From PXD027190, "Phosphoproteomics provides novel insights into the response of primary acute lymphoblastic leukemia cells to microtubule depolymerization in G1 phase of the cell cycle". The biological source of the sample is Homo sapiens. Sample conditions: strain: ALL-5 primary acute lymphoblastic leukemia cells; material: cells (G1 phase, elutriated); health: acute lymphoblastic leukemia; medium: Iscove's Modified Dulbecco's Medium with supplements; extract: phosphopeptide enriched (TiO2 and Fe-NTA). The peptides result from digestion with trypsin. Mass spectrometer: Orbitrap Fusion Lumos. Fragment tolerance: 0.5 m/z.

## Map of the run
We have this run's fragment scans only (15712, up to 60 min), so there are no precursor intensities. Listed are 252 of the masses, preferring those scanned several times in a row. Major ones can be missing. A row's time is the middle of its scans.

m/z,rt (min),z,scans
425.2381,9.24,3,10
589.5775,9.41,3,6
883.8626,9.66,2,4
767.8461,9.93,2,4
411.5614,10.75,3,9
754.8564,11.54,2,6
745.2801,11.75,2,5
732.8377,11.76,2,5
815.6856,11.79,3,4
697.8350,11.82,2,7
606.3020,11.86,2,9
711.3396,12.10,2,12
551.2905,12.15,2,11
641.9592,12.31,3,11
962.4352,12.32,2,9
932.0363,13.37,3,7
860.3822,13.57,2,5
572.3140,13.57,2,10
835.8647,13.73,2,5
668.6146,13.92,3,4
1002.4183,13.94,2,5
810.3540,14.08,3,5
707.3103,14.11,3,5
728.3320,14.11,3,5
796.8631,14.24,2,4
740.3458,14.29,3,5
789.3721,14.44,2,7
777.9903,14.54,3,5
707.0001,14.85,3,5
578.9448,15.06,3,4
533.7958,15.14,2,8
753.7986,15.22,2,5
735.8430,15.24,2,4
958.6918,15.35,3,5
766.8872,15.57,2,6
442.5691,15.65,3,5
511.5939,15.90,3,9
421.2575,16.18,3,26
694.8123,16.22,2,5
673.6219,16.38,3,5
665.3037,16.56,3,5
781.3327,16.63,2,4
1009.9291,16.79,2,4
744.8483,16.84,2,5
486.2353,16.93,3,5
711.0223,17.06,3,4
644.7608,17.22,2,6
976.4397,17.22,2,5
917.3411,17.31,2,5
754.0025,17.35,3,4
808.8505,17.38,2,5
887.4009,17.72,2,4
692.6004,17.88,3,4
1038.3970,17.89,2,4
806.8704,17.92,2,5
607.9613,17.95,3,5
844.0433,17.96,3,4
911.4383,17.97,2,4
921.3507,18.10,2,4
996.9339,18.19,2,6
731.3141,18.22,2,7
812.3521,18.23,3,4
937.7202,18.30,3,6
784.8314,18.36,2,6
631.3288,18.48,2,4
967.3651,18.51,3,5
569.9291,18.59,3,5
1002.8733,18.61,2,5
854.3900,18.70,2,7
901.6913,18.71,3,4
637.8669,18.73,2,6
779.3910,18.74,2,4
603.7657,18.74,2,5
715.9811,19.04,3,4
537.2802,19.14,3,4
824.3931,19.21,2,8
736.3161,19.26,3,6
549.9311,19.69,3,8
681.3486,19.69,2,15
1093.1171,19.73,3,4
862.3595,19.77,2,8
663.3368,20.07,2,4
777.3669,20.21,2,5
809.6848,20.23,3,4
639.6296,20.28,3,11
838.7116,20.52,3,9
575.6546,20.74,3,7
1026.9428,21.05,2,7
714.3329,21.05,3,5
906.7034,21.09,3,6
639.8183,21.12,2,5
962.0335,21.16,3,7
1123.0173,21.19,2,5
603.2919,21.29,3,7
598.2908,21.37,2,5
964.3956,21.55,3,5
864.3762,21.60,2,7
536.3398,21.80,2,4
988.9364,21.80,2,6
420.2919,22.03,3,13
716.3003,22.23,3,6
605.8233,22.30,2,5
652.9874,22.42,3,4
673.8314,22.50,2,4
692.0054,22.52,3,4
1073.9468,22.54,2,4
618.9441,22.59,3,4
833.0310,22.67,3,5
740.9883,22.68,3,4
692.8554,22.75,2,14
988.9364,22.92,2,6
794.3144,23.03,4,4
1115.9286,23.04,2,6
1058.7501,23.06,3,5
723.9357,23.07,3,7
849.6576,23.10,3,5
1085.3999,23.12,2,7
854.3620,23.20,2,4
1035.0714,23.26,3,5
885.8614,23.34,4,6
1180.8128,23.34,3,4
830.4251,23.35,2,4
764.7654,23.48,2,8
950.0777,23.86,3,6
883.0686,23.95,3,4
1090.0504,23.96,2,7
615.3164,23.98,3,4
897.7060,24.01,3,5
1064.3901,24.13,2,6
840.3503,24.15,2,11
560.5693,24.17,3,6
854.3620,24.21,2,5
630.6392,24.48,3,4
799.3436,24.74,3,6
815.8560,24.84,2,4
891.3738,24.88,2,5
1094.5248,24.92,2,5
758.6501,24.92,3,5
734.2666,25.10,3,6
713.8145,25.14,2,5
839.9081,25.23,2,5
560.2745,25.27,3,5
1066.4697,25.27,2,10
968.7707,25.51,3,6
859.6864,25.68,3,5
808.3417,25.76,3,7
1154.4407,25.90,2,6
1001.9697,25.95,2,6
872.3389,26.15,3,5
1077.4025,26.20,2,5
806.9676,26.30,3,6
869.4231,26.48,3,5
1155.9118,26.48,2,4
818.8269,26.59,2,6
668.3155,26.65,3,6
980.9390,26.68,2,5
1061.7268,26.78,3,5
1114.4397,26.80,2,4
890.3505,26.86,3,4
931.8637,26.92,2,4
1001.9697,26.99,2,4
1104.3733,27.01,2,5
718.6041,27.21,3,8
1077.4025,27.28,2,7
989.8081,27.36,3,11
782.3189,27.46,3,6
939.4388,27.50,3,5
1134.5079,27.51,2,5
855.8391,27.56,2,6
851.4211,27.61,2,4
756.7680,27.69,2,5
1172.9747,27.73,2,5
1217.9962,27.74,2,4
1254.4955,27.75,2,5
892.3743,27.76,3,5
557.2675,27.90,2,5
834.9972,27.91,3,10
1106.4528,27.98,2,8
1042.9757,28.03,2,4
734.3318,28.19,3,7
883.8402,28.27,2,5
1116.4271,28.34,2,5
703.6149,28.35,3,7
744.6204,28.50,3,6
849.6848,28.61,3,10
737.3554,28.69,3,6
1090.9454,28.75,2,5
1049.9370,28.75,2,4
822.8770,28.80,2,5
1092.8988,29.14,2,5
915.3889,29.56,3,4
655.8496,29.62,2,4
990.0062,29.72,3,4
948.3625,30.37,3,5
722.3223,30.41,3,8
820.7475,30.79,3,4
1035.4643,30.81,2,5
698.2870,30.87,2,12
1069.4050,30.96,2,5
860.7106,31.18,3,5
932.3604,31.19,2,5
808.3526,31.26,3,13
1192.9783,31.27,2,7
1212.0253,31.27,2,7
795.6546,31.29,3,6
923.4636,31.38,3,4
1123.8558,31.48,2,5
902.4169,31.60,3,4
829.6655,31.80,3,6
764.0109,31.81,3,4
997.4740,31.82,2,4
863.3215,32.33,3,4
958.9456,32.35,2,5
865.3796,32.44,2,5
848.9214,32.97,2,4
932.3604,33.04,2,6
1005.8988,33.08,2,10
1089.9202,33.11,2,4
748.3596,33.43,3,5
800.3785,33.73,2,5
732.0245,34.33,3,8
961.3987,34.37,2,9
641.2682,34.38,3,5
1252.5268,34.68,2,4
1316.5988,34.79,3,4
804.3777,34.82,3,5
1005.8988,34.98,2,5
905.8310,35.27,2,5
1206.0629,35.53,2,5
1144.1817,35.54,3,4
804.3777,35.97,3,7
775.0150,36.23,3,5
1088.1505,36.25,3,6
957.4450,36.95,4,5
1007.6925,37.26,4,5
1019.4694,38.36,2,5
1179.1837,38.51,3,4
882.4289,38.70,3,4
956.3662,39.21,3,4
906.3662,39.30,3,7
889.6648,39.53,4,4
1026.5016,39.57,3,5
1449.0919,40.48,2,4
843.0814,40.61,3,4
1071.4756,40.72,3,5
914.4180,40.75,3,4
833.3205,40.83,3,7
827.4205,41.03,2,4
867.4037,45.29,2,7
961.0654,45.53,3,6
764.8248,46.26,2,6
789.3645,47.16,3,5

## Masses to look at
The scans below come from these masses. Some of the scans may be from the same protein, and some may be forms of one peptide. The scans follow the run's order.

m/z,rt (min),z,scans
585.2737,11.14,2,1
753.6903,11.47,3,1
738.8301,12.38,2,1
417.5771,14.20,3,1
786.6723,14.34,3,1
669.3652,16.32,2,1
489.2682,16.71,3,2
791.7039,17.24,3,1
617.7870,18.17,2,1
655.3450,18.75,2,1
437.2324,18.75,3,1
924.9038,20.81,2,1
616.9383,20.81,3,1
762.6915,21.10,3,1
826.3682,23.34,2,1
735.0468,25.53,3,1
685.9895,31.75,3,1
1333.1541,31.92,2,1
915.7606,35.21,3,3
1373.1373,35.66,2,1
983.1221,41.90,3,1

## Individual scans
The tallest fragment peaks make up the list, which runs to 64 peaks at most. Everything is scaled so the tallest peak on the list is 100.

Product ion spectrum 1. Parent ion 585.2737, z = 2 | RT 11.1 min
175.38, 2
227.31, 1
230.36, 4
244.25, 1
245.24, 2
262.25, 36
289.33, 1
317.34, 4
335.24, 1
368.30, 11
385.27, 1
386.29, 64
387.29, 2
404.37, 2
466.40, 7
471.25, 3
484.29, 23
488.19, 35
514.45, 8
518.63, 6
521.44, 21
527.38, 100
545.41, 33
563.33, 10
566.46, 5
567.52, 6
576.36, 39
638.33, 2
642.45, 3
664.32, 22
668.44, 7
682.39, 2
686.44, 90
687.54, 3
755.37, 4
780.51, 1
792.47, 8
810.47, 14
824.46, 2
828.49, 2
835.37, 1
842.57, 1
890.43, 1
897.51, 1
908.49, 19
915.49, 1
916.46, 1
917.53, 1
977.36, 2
Possible identities: {"(tmt)-SS(ph)PTPESR": 0.98}
What each peak is: y6+ at 686.44, b2-H3PO4+ at 386.29, prec-H2O++ at 576.36, y2+ at 262.25, y4+ at 488.19, b2+ at 484.29, b4-H2O+ at 664.32, b6+ at 908.49, b6-H3PO4+ at 810.47, b3-H2O+ at 563.33, b2-H2O+ at 466.40, y6-H2O+ at 668.44, y7-H3PO4+ at 755.37, b1+ at 317.34, y6+ M+1 at 687.54, y4-NH3+ at 471.25, b4+ at 682.39, b2-H3PO4+ M+1 at 387.29, b7-H3PO4+ at 897.51

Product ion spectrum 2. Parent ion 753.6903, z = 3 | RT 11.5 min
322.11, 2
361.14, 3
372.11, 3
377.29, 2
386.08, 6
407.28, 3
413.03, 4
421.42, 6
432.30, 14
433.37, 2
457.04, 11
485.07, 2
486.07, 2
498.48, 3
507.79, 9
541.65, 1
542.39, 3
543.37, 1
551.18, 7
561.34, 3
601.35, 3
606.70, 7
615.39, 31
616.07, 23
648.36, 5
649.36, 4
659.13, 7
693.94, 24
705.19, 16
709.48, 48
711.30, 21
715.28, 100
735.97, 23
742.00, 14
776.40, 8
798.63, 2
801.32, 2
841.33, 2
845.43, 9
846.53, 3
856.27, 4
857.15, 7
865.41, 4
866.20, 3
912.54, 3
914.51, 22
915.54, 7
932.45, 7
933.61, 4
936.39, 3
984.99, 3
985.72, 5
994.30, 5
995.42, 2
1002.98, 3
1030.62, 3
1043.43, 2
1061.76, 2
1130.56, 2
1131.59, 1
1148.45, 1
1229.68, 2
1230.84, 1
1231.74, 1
Possible identities: {"(tmt)-RQQQAATSESS(ph)QSEASVR": 0.55, "(tmt)-RQQQAATSES(ph)SQSEASVR": 0.30}
What each peak is (best match): y13++ at 709.48, b9++ at 615.39, b14++ at 914.51, y4+ at 432.30, b6++ at 457.04, y8-H3PO4+ at 845.43, y7+ at 776.40, b10++ at 659.13, y9-H3PO4+ at 932.45, b5++ at 421.42, y6+ at 648.36, b17-H3PO4++ at 994.30, y9-H3PO4+ M+1 at 933.61, b14-H3PO4++ at 865.41, y5+ at 561.34, y3+ at 361.14, y8-H3PO4+ M+1 at 846.53, y9+ at 1030.62, b6+ at 912.54, y4+ M+1 at 433.37, b9+ at 1229.68, b9+ M+1 at 1230.84, y11-H3PO4+ at 1148.45

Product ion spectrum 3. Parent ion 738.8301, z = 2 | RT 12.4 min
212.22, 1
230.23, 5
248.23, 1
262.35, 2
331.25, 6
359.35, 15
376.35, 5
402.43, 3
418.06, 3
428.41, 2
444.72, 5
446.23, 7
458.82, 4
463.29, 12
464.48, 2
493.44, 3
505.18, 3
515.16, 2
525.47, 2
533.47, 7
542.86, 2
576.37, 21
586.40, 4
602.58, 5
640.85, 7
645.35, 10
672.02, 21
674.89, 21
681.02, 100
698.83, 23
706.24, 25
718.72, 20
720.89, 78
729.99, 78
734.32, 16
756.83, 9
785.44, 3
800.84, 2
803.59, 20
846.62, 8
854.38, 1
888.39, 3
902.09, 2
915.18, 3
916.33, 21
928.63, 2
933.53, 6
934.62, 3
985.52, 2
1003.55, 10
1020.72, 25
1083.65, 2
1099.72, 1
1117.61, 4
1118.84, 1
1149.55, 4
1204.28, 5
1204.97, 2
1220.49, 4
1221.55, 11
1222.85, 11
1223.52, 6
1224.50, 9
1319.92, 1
Possible identities: {"(tmt)-ESSSNS(ph)LSNSR": 0.85, "(tmt)-ESSS(ph)NSLSNSR": 0.10}
What each peak is (best match): prec-H2O++ at 729.99, y10-H3PO4+ at 1020.72, b7-H3PO4+ at 916.33, y5+ at 576.37, b6-H3PO4+ at 803.59, b5+ at 734.32, b1+ at 359.35, y4+ at 463.29, b8-H3PO4+ at 1003.55, y6-H3PO4+ at 645.35, y8-H3PO4+ at 846.62, b3+ at 533.47, y9-H3PO4+ at 933.53, a1+ at 331.25, y3+ at 376.35, b9-H3PO4+ at 1117.61, a3+ at 505.18, y9-H3PO4+ M+1 at 934.62, y2+ at 262.35, y4+ M+1 at 464.48, b2-H2O+ at 428.41, b8-H2O+ at 1083.65

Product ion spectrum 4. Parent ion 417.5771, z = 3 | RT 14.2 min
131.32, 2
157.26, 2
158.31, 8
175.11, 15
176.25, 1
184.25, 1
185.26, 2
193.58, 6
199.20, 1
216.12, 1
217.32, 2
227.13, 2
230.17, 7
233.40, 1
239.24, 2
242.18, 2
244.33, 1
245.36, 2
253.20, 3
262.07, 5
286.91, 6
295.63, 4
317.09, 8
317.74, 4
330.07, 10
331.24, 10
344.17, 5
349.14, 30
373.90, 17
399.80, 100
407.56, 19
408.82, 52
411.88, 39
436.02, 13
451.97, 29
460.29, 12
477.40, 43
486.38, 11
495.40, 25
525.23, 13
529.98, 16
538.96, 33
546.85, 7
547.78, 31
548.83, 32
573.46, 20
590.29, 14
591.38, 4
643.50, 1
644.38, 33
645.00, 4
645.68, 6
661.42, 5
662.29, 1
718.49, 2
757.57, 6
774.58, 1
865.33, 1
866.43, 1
Possible identities: {"(tmt)-RFGALQSSR": 0.99}
What each peak is: y4+ at 477.40, prec-H2O+++ at 411.88, b8++ at 538.96, y3+ at 349.14, b6++ at 451.97, b7++ at 495.40, b8-H2O++ at 529.98, y1+ at 175.11, y5+ or b3+ at 590.29, b7-H2O++ at 486.38, y4-H2O++ at 230.17, b1++ at 193.58, y2+ at 262.07, y7+ at 718.49

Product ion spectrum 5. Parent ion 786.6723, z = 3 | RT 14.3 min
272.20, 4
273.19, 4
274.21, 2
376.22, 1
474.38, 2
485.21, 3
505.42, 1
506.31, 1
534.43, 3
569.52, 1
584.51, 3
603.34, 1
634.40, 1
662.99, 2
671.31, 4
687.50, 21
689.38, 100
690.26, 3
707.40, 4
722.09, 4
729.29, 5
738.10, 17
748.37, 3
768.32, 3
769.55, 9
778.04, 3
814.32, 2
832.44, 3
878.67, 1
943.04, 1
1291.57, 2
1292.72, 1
Possible identities: {"(tmt)-EDEENTSAADHS(ph)EEEK(tmt)": 0.90}
What each peak is: y5-H3PO4+ at 832.44, y6-H3PO4++ at 485.21, y6++ at 534.43, b10+ at 1291.57, b10+ M+1 at 1292.72, y3+ at 634.40

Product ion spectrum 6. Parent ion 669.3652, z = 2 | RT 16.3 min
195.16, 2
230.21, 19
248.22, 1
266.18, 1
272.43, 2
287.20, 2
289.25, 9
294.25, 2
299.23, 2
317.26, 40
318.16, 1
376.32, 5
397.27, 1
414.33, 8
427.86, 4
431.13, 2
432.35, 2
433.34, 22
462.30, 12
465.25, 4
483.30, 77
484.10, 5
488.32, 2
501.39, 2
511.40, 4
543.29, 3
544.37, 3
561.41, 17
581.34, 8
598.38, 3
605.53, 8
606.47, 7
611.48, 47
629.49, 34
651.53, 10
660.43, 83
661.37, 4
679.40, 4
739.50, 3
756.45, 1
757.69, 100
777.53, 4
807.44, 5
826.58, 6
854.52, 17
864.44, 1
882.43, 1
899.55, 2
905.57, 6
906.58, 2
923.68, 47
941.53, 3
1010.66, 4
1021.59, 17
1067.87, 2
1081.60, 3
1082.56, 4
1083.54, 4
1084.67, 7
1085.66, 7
Possible identities: {"(tmt)-SPS(ph)PVQGK(tmt)": 0.99}
What each peak is: y5+ at 757.69, b3-H3PO4+ at 483.30, y7-H3PO4+ at 923.68, b1+ at 317.26, y2+ at 433.34, y7+ at 1021.59, y3+ at 561.41, y7-H3PO4++ at 462.30, a1+ at 289.25, b3+ at 581.34, b2+ at 414.33, y6-H3PO4+ at 826.58, b6+ at 905.57, y1+ at 376.32, b6-H3PO4+ at 807.44, y7++ at 511.40, b5-H3PO4+ at 679.40, b5+ at 777.53, y3-NH3+ at 544.37, y5-H2O+ at 739.50, b7-H3PO4+ at 864.44

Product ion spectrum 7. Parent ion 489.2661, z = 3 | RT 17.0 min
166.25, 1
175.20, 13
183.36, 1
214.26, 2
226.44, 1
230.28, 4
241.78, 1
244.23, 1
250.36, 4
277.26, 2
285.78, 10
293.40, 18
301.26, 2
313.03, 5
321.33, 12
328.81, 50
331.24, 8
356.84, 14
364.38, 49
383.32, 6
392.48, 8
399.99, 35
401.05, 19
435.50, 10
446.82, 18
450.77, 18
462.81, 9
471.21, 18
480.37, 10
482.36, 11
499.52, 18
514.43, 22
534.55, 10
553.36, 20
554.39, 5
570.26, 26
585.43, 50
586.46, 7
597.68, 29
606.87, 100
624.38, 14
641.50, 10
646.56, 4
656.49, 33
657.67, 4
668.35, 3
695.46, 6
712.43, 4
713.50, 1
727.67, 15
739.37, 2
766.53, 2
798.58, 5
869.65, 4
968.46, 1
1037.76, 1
Possible identities: {"(tmt)-AAAAAAAAAVS(ph)RR": 0.99}
What each peak is: b6++ at 328.81, b5+ at 585.43, b7++ at 364.38, b8++ at 399.99, b6+ at 656.49, b12-H3PO4++ at 597.68, b4+ at 514.43, b5++ at 293.40, y7-H3PO4++ or y12-H3PO4+++ at 356.84, y1+ at 175.20, y6-H3PO4++ at 321.33, y3-H2O+ at 480.37, y6-H3PO4+ at 641.50, b9++ at 435.50, y5-H3PO4++ or y9-H3PO4+++ at 285.78, y12-H3PO4++ at 534.55, y2+ at 331.24, y8-H3PO4++ at 392.48, b5+ M+1 at 586.46, b8+ at 798.58, b6+ M+1 at 657.67, y7-H3PO4+ at 712.43, y4-H3PO4++ at 250.36, b9+ at 869.65, b12++ at 646.56, y5+ at 668.35, b1+ at 301.26, y6+ at 739.37, b11-H3PO4+ at 1037.76, y7-H3PO4+ M+1 at 713.50

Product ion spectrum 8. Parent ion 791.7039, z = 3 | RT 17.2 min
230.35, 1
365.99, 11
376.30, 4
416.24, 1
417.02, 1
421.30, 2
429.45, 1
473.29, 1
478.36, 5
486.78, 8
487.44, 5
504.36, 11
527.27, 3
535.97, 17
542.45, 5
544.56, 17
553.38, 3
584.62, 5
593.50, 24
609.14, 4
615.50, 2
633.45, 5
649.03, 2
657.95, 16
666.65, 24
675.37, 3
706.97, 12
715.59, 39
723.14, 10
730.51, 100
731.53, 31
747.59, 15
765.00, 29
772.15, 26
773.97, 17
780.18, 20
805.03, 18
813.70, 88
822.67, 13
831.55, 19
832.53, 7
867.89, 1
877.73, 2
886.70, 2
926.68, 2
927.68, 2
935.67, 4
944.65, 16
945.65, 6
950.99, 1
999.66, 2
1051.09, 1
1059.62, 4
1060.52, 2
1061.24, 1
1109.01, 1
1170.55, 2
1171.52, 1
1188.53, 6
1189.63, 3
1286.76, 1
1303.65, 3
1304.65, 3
Possible identities: {"(tmt)-SRS(ph)SNNDDEDLTPEQK(tmt)": 0.40, "(tmt)-S(ph)RSSNNDDEDLTPEQK(tmt)": 0.35, "(tmt)-SRSS(ph)NNDDEDLTPEQK(tmt)": 0.25}
What each peak is (best match): y4+ at 730.51, b10++ at 715.59, y4+ M+1 at 731.53, b11++ at 772.15, b8++ at 593.50, b10-H3PO4++ at 666.65, y5+ at 831.55, b7++ at 535.97, b8-H3PO4++ at 544.56, b9++ at 657.95, y6+ at 944.65, b12++ at 822.67, y2+ at 504.36, y4++ at 365.99, b11-H3PO4++ at 723.14, b7-H3PO4++ at 486.78, y5+ M+1 at 832.53, y6+ M+1 at 945.65, b3-H3PO4+ at 542.45, b6++ at 478.36, y3+ at 633.45, b9-H3PO4++ at 609.14, y1+ at 376.30, y7+ at 1059.62, b14++ at 935.67, y9+ at 1303.65, y9+ M+1 at 1304.65, b15++ at 999.66, y7+ M+1 at 1060.52

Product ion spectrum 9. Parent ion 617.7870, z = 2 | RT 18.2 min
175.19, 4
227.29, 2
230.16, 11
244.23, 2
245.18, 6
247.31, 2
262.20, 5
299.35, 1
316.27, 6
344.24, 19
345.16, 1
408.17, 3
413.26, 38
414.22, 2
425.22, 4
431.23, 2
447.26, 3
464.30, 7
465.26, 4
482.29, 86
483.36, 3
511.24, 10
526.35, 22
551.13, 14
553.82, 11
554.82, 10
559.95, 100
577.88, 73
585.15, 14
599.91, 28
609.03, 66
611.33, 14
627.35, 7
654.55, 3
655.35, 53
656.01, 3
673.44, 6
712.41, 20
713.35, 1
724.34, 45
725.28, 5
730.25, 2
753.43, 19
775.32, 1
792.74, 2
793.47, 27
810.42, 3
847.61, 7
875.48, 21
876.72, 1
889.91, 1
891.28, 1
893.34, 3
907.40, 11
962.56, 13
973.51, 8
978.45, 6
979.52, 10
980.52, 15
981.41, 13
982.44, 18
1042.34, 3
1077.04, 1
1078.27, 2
Possible identities: {"(tmt)-NS(ph)LEGYSR": 0.99}
What each peak is: y4+ at 482.29, prec-H2O++ at 609.03, b4-H3PO4+ at 655.35, y6+ at 724.34, b2-H3PO4+ at 413.26, y7-H3PO4+ at 793.47, b3-H3PO4+ at 526.35, b6-H3PO4+ at 875.48, b5-H3PO4+ at 712.41, b1+ at 344.24, b4+ at 753.43, y5+ at 611.33, b7-H3PO4+ at 962.56, b2+ at 511.24, b6+ at 973.51, y4-H2O+ at 464.30, a1+ at 316.27, y2-NH3+ at 245.18, y2+ at 262.20, y6+ M+1 at 725.28, y3+ at 425.22, y1+ at 175.19, b7-H2O+ at 1042.34, y3-NH3+ at 408.17, b5+ at 810.42, b2-H3PO4+ M+1 at 414.22, b5-H3PO4+ M+1 at 713.35

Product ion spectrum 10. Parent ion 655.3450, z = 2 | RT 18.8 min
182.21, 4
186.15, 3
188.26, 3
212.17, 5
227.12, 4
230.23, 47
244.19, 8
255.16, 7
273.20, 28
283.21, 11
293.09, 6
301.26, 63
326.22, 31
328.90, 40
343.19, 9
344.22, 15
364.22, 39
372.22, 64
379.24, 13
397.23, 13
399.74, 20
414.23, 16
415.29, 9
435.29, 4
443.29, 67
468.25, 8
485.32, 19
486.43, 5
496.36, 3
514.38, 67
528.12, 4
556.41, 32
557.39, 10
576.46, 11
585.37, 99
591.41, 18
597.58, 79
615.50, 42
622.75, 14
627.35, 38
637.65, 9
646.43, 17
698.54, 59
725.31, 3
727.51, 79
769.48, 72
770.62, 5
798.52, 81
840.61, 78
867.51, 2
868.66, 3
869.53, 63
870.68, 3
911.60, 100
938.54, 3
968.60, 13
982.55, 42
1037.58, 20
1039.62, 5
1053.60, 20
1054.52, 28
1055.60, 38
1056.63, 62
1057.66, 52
Compared with scan 7, the neutral mass is about 156.10 Da lighter. Shared peaks include scan 7's b1+, b4+, b5+, b8+ and b9+.
Possible identities: {"(tmt)-AAAAAAAAAVS(ph)R": 0.99}
What each peak is: y11-H3PO4+ at 911.60, b5+ at 585.37, b8+ at 798.52, b7+ at 727.51, y9-H3PO4+ at 769.48, b3+ at 443.29, b4+ at 514.38, b2+ at 372.22, b1+ at 301.26, b9+ at 869.53, y7-H3PO4+ at 627.35, y6-H3PO4+ at 556.41, a1+ at 273.20, b11-H3PO4+ at 1037.58, y5-H3PO4+ at 485.32, prec-H2O++ at 646.43, y4-H3PO4+ at 414.23, a2+ at 344.22, b10+ at 968.60, y3-H3PO4+ at 343.19, y2-H3PO4+ at 244.19, y9-H3PO4+ M+1 at 770.62, y7+ at 725.31, b9+ M+1 at 870.68, y10+ at 938.54, b4-H2O+ at 496.36, y9+ at 867.51

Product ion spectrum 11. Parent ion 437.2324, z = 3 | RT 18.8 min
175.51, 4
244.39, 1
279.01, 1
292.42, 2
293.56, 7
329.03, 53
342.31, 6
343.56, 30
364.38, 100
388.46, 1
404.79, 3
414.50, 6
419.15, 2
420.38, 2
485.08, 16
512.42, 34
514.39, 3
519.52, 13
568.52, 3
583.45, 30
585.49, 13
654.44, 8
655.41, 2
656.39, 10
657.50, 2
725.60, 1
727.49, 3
Same neutral mass as scan 10, at another charge and at about the same time. The peaks in common include that scan's b4+, b5+ and b7+.
Possible identities: {"(tmt)-AAAAAAAAAVS(ph)R": 0.99}
What each peak is: b7++ at 364.38, b6++ at 329.03, y4+ at 512.42, y3-H3PO4+ at 343.56, y5+ at 583.45, b10++ at 485.08, b5+ at 585.49, b11-H3PO4++ at 519.52, b6+ at 656.39, y6+ at 654.44, b5++ at 293.56, y4-H3PO4+ at 414.50, y2+ at 342.31, y1+ at 175.51, b4+ at 514.39, prec-H3PO4+++ at 404.79, b7+ at 727.49, y6+ M+1 at 655.41, b6+ M+1 at 657.50, y2-H3PO4+ at 244.39

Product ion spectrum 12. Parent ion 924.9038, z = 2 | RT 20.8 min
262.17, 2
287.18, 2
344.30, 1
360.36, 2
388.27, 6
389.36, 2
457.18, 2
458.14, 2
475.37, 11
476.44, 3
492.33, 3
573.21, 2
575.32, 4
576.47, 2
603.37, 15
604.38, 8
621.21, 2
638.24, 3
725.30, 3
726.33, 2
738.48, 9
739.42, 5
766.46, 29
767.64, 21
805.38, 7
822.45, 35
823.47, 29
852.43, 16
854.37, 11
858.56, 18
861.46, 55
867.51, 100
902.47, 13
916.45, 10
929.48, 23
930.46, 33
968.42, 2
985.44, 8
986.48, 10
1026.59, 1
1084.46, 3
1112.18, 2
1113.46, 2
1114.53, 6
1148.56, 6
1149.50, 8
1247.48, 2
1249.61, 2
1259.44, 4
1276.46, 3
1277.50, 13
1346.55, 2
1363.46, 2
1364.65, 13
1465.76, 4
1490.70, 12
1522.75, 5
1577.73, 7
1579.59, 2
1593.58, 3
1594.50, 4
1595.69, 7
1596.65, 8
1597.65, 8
Possible identities: {"(tmt)-GTSQYYPSYSGS(ph)SR": 0.60, "(tmt)-GTSQYYPSYS(ph)GSSR": 0.25, "(tmt)-GTSQYYPSYSGSS(ph)R": 0.15}
What each peak is (best match): y8-H3PO4+ at 822.45, b5+ at 766.46, b6+ at 929.48, b4+ at 603.37, y8-H2O+ at 902.47, b3+ at 475.37, a5+ at 738.48, y9-H3PO4+ at 985.44, y7-H2O+ at 805.38, y10-H3PO4+ at 1148.56, y7-H3PO4+ at 725.30, y6-H3PO4+ at 638.24, b3+ M+1 at 476.44, y5+ at 573.21, b8+ at 1113.46, a2+ at 360.36, y2+ at 262.17, b7+ at 1026.59

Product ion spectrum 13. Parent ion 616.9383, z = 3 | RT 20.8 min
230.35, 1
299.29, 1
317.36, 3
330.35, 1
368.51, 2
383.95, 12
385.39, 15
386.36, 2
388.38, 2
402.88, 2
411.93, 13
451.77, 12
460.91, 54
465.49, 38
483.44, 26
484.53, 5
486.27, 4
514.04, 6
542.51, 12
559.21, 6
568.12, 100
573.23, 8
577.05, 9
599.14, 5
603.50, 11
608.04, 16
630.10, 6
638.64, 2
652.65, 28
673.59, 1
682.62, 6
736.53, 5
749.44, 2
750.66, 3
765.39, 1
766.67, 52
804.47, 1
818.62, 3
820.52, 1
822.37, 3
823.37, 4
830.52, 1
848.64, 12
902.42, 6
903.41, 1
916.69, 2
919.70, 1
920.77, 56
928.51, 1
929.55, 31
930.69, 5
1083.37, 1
Possible identities: {"(tmt)-GTSQYYPSYSGSS(ph)R": 0.50, "(tmt)-GTSQYYPSYSGS(ph)SR": 0.35, "(tmt)-GTSQYYPSYS(ph)GSSR": 0.10}
What each peak is (best match): y8+ at 920.77, y8++ at 460.91, b5+ at 766.67, b6++ at 465.49, b6+ at 929.55, y8-H3PO4++ at 411.93, b5++ at 383.95, y9++ at 542.51, y8-H2O++ at 451.77, b4+ at 603.50, y5+ at 573.23, b9-H2O++ at 630.10, y8-H2O+ at 902.42, b7++ at 514.04, b6+ M+1 at 930.69, y6+ at 736.53, y4+ at 486.27, y7+ at 823.37, y8-H3PO4+ at 822.37, b5-NH3+ at 749.44, y8-H2O+ M+1 at 903.41

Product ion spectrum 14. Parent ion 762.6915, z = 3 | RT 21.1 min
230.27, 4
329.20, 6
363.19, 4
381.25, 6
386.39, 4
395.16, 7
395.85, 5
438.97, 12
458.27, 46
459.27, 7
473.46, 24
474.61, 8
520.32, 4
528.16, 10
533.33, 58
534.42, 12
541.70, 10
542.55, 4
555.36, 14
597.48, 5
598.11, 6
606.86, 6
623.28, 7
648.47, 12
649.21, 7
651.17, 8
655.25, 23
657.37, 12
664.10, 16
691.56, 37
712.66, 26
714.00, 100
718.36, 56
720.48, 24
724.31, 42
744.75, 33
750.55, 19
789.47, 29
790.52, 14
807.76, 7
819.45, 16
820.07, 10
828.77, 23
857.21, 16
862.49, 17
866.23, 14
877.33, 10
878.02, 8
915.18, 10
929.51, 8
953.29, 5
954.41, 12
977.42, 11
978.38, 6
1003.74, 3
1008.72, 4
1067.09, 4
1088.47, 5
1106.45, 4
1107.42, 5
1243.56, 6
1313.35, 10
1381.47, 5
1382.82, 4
Possible identities: {"(tmt)-VEPPHSS(ph)HEDLTDGLSTR": 0.70, "(tmt)-VEPPHS(ph)SHEDLTDGLSTR": 0.30}
What each peak is (best match): y5+ at 533.33, b2+ at 458.27, b5+ at 789.47, b10++ at 712.66, b11-H3PO4++ at 720.48, b7-H3PO4++ at 473.46, b13-H3PO4++ at 828.77, b9++ at 655.25, y8+ at 862.49, b10-H3PO4++ at 664.10, b14-H3PO4++ at 857.21, y16-H3PO4++ or y15++ at 866.23, b5+ M+1 at 790.52, b3+ at 555.36, y5+ M+1 at 534.42, y6+ at 648.47, b6++ at 438.97, y9+ at 977.42, b13++ at 877.33, y16++ at 915.18, b8-H3PO4++ at 541.70, b12++ at 820.07, b5++ at 395.16, y9+ M+1 at 978.38, b1+ at 329.20, y11+ at 1243.56, y10+ at 1106.45, y3+ at 363.19

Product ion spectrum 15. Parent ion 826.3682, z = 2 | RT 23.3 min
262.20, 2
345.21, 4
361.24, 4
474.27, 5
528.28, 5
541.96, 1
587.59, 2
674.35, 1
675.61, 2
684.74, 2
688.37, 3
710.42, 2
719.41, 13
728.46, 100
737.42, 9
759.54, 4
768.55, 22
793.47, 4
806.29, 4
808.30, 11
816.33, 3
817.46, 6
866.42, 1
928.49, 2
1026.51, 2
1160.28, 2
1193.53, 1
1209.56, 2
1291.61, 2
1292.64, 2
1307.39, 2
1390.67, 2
Possible identities: {"(tmt)-DGGS(ph)GNS(ph)TIIVSR": 0.98}
What each peak is: prec-H2O++ at 817.46, y4+ at 474.27, b4-H3PO4+ at 528.28, b1+ at 345.21, y3+ at 361.24, y6+ at 688.37, y12-H3PO4+ at 1209.56, y5+ at 587.59, y9+ at 1026.51, y9-H3PO4+ at 928.49, b11-H3PO4+ at 1292.64, b10+ at 1291.61, y2+ at 262.20, b11+ at 1390.67, b10-H3PO4+ at 1193.53, b7-H3PO4+ at 866.42

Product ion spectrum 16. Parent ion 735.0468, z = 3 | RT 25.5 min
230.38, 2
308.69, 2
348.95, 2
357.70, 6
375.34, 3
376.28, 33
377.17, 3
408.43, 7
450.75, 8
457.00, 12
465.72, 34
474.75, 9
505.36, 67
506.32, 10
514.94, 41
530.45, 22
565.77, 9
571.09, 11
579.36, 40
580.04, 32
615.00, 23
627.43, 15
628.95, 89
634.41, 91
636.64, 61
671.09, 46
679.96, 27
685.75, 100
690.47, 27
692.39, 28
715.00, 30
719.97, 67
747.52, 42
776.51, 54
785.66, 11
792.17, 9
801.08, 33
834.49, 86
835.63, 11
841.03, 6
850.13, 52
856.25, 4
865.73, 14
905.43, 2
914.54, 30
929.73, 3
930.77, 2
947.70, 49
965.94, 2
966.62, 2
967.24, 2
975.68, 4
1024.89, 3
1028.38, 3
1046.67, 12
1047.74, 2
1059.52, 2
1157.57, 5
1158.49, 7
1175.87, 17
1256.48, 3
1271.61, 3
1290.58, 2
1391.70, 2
Possible identities: {"(tmt)-ARTS(ph)STDEVLSLEEK(tmt)": 0.45, "(tmt)-ARTSS(ph)TDEVLSLEEK(tmt)": 0.35, "(tmt)-ART(ph)SSTDEVLSLEEK(tmt)": 0.15}
What each peak is (best match): b10++ at 685.75, y3+ at 634.41, b9++ at 628.95, y5+ at 834.49, b11-H2O++ at 719.97, y2+ at 505.36, b10-H3PO4++ at 636.64, b12-H2O++ at 776.51, b13++ at 850.13, y6+ at 947.70, y4+ at 747.52, b7++ at 514.94, b8++ at 579.36, b7-H3PO4++ at 465.72, b13-H3PO4++ at 801.08, y1+ at 376.28, b14++ at 914.54, b11-H3PO4++ at 679.96, a3+ or b8-H3PO4++ at 530.45, y8+ at 1175.87, b4-H3PO4+ at 627.43, b14-H3PO4++ or y13-NH3++ at 865.73, y7+ at 1046.67, y5+ M+1 at 835.63, b12++ at 785.66, y2+ M+1 at 506.32, y6++ at 474.75, b6-H3PO4++ at 408.43, b5-H3PO4++ at 357.70, b13-H2O++ at 841.03, b8+ at 1157.57, b9+ at 1256.48, y6-H2O+ at 929.73, b10-H3PO4+ at 1271.61, y1+ M+1 at 377.17, b7+ at 1028.38, b14-H2O++ at 905.43, y6-H2O+ M+1 at 930.77, y10+ at 1391.70, b8-H3PO4+ at 1059.52, y7+ M+1 at 1047.74

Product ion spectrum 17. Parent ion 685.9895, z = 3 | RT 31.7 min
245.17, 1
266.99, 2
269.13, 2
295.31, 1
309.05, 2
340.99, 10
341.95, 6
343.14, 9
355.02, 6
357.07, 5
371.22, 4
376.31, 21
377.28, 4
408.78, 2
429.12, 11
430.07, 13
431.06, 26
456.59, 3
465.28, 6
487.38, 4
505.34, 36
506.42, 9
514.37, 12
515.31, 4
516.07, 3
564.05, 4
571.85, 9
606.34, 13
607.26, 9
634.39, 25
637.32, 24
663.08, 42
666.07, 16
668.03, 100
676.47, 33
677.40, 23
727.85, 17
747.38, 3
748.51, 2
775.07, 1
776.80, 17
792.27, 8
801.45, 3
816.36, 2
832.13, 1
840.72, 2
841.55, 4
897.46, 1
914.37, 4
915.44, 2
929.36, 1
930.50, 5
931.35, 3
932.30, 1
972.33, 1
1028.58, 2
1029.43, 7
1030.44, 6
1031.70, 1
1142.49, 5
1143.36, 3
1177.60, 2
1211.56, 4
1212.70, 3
Possible identities: {"(tmt)-TS(ph)STDEVLS(ph)LEEK(tmt)": 0.40, "(tmt)-TSS(ph)TDEVLS(ph)LEEK(tmt)": 0.35, "(tmt)-T(ph)SSTDEVLS(ph)LEEK(tmt)": 0.10, "(tmt)-TSST(ph)DEVLS(ph)LEEK(tmt)": 0.10}
What each peak is (best match): b10-H3PO4++ at 663.08, y2+ at 505.34, y3+ at 634.39, y9-H3PO4++ at 637.32, y1+ at 376.31, b11++ at 776.80, b9-H3PO4++ at 606.34, y6++ at 514.37, b8++ at 571.85, y2+ M+1 at 506.42, b12-H3PO4++ at 792.27, b7+ at 1029.43, y6-H3PO4++ at 465.28, b6+ at 930.50, b8+ at 1142.49, y5+ at 914.37, y7++ at 564.05, b9-H3PO4+ at 1211.56, y1+ M+1 at 377.28, b5+ at 801.45, b9-H3PO4+ M+1 at 1212.70, b8+ M+1 at 1143.36, y4+ at 747.38, y5-H3PO4++ at 408.78, y5+ M+1 at 915.44, y7-H3PO4+ at 1028.58

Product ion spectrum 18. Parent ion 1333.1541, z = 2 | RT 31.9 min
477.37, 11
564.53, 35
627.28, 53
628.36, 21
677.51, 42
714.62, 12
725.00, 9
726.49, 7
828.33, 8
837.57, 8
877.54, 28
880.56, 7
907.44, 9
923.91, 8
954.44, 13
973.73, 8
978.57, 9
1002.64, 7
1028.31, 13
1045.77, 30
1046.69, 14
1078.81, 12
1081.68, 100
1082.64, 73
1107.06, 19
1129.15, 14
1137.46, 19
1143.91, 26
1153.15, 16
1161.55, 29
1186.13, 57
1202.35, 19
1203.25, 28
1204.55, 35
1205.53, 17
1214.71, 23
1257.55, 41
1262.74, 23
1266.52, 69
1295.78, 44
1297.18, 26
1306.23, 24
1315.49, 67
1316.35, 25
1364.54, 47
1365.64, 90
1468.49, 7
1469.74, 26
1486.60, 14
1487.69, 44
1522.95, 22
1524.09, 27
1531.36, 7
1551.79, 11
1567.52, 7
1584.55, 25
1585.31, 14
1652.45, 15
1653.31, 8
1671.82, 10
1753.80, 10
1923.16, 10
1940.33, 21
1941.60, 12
Possible identities: {"(tmt)-AAS(ph)ADSTTEGTPADGFTVLSTK(tmt)": 0.90, "(tmt)-AASADS(ph)TTEGTPADGFTVLSTK(tmt)": 0.05}
What each peak is (best match): y8+ at 1081.68, y8+ M+1 at 1082.64, b5-H3PO4+ at 627.28, y11+ at 1364.54, y4+ at 677.51, y3+ at 564.53, b9-H3PO4+ at 1045.77, y6+ at 877.54, b13+ at 1469.74, b14+ at 1584.55, y13+ at 1522.95, b5-H3PO4+ M+1 at 628.36, b9-H3PO4+ M+1 at 1046.69, b14-H3PO4+ at 1486.60, y2+ at 477.37

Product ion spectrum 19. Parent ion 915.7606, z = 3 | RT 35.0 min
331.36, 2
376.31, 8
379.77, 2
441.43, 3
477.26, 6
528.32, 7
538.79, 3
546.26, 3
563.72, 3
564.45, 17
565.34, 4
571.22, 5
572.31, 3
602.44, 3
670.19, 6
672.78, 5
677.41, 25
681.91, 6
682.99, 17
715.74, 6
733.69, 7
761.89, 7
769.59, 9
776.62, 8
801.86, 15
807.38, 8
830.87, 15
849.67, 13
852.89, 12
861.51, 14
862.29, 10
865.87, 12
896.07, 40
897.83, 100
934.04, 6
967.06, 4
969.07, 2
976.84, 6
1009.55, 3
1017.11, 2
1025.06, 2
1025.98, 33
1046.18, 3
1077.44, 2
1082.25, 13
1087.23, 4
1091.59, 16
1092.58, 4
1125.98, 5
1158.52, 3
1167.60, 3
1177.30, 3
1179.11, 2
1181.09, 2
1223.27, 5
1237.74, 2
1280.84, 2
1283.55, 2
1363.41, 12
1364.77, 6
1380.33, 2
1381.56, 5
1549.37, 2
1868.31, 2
Possible identities: {"(tmt)-AAS(ph)ADS(ph)TTEGTPADGFTVLSTK(tmt)": 0.45, "(tmt)-AAS(ph)ADST(ph)TEGTPADGFTVLSTK(tmt)": 0.20, "(tmt)-AAS(ph)ADSTT(ph)EGTPADGFTVLSTK(tmt)": 0.10, "(tmt)-AASADS(ph)T(ph)TEGTPADGFTVLSTK(tmt)": 0.10}
What each peak is (best match): b18-H2O++ at 1025.98, y4+ at 677.41, y11++ at 682.99, y3+ at 564.45, b19++ at 1091.59, b15++ at 861.51, b11-H2O+ at 1363.41, y5+ at 776.62, y1+ at 376.31, y13++ at 761.89, y12++ at 733.69, y11+ at 1364.77, y2+ at 477.26, b11+ at 1381.56, b20-H2O++ at 1125.98, y3+ M+1 at 565.34, b3-H3PO4+ at 441.43, b11-H3PO4+ at 1283.55

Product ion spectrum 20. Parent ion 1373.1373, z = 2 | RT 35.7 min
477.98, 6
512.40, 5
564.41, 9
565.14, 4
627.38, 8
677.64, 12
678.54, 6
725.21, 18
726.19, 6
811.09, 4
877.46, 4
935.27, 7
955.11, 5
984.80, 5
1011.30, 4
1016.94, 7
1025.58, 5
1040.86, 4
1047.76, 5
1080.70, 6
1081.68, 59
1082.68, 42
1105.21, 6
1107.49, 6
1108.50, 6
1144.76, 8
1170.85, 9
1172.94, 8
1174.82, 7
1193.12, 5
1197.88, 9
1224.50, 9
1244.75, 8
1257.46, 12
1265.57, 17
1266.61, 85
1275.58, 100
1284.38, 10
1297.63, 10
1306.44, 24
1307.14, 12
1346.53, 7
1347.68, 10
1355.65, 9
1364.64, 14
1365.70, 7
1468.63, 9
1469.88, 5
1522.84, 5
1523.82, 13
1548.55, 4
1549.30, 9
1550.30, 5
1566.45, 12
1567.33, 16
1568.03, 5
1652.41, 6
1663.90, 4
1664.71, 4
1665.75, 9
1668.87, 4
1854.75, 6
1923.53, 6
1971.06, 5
Possible identities: {"(tmt)-AAS(ph)ADS(ph)TTEGTPADGFTVLSTK(tmt)": 0.40, "(tmt)-AAS(ph)ADST(ph)TEGTPADGFTVLSTK(tmt)": 0.20, "(tmt)-AAS(ph)ADSTT(ph)EGTPADGFTVLSTK(tmt)": 0.15, "(tmt)-AAS(ph)ADSTTEGT(ph)PADGFTVLSTK(tmt)": 0.10}
What each peak is (best match): y8+ at 1081.68, y8+ M+1 at 1082.68, b5+ at 725.21, b14-H3PO4+ at 1566.45, y4+ at 677.64, y11-NH3+ at 1347.68, y3+ at 564.41, b5-H3PO4+ at 627.38, y4+ M+1 at 678.54, b5+ M+1 at 726.19, y13+ at 1522.84, b18-H3PO4+ at 1971.06, b4-H3PO4+ at 512.40, y6+ at 877.46

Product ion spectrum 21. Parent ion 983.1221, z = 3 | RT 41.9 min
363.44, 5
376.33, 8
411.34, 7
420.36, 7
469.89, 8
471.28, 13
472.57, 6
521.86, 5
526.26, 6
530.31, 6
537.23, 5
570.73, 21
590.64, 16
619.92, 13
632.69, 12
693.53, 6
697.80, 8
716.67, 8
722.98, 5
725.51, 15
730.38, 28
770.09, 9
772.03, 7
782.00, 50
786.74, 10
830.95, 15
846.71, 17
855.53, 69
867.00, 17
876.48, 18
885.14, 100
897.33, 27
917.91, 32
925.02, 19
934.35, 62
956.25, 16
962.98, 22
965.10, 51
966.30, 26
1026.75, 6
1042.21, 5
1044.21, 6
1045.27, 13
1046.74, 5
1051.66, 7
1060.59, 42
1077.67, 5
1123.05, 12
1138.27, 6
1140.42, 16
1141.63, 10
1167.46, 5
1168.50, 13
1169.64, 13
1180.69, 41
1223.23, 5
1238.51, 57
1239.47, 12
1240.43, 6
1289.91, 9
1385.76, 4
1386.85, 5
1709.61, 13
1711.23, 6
Possible identities: {"(tmt)-DDEHIVLEPGDLFPPFS(ph)PPPS(ph)PR": 0.99}
What each peak is: b13++ at 855.53, y10+ at 1238.51, b12++ at 782.00, b17-H3PO4++ at 1060.59, b8+ at 1180.69, y6+ at 730.38, y7+ at 897.33, b13-H2O++ at 846.71, b8++ at 590.64, y10-H3PO4+ at 1140.42, b11++ at 725.51, y10++ at 619.92, y10+ M+1 at 1239.47, b21-H3PO4++ at 1289.91, b11-H2O++ at 716.67, b6++ at 469.89, b7+ at 1051.66, b5++ at 420.36, y11++ at 693.53, b7++ at 526.26, y11+ at 1385.76

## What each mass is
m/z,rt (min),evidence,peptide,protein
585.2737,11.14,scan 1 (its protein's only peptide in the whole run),(tmt)-SS(ph)PTPESR,ZNF784 (rests on one peptide)
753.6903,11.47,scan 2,(tmt)-RQQQAATSESS(ph)QSEASVR (site uncertain),HUWE1
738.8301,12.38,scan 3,(tmt)-ESSSNS(ph)LSNSR (site uncertain),RBM15B
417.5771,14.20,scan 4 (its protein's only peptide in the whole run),(tmt)-RFGALQSSR,PDPR (rests on one peptide)
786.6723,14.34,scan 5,(tmt)-EDEENTSAADHS(ph)EEEK(tmt),TCF3 (or a close relative)
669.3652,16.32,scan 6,(tmt)-SPS(ph)PVQGK(tmt),ZFP91
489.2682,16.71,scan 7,(tmt)-AAAAAAAAAVS(ph)RR,ZFP91
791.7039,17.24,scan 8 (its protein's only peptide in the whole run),(tmt)-SRS(ph)SNNDDEDLTPEQK(tmt) (site uncertain),TCF4 (or a close relative) (rests on one peptide)
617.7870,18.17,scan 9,(tmt)-NS(ph)LEGYSR,RBM15B
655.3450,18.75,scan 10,(tmt)-AAAAAAAAAVS(ph)R,ZFP91
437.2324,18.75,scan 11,(tmt)-AAAAAAAAAVS(ph)R,ZFP91
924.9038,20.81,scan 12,(tmt)-GTSQYYPSYSGS(ph)SR (site uncertain),TCF3 (or a close relative)
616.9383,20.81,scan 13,(tmt)-GTSQYYPSYSGSS(ph)R (site uncertain),TCF3 (or a close relative)
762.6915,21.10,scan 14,(tmt)-VEPPHSS(ph)HEDLTDGLSTR (site uncertain),TMEM94
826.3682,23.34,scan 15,(tmt)-DGGS(ph)GNS(ph)TIIVSR,HUWE1
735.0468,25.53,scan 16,(tmt)-ARTS(ph)STDEVLSLEEK(tmt) (site uncertain),TCF3
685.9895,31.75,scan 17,(tmt)-TS(ph)STDEVLS(ph)LEEK(tmt) (site uncertain),TCF3
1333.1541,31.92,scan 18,(tmt)-AAS(ph)ADSTTEGTPADGFTVLSTK(tmt) (site uncertain),MACROH2A1
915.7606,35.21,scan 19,(tmt)-AAS(ph)ADS(ph)TTEGTPADGFTVLSTK(tmt) (site uncertain),MACROH2A1
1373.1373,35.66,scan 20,(tmt)-AAS(ph)ADS(ph)TTEGTPADGFTVLSTK(tmt) (site uncertain),MACROH2A1
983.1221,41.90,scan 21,(tmt)-DDEHIVLEPGDLFPPFS(ph)PPPS(ph)PR,TMEM94

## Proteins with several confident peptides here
- Scans 2 and 15: 2 peptides of E3 ubiquitin-protein ligase HUWE1 (HUWE1, Q7Z6Z7). These scans cover residues 2359-2371 and 3787-3804 of its 4374 residues.
- Scans 3 and 9: 2 peptides of Putative RNA-binding protein 15B (RBM15B, Q8NDT2). These scans cover residues 561-568 and 647-657 of its 890 residues.
- Scans 5, 12, 13, 16 and 17: 4 peptides of Isoform E47 of Transcription factor E2-alpha (TCF3, P15923-2). These scans cover residues 145-158, 503-518 and 526-540 of its 651 residues. 2 of the peptides could also come from a close relative.
- Scans 6, 7, 10 and 11: 3 peptides of E3 ubiquitin-protein ligase ZFP91 (ZFP91, Q96JP5). These scans cover residues 59-71 and 101-108 of its 570 residues.
- Scans 14 and 21: 2 peptides of Transmembrane protein 94 (TMEM94, Q12767). These scans cover residues 205-227 and 439-456 of its 1356 residues.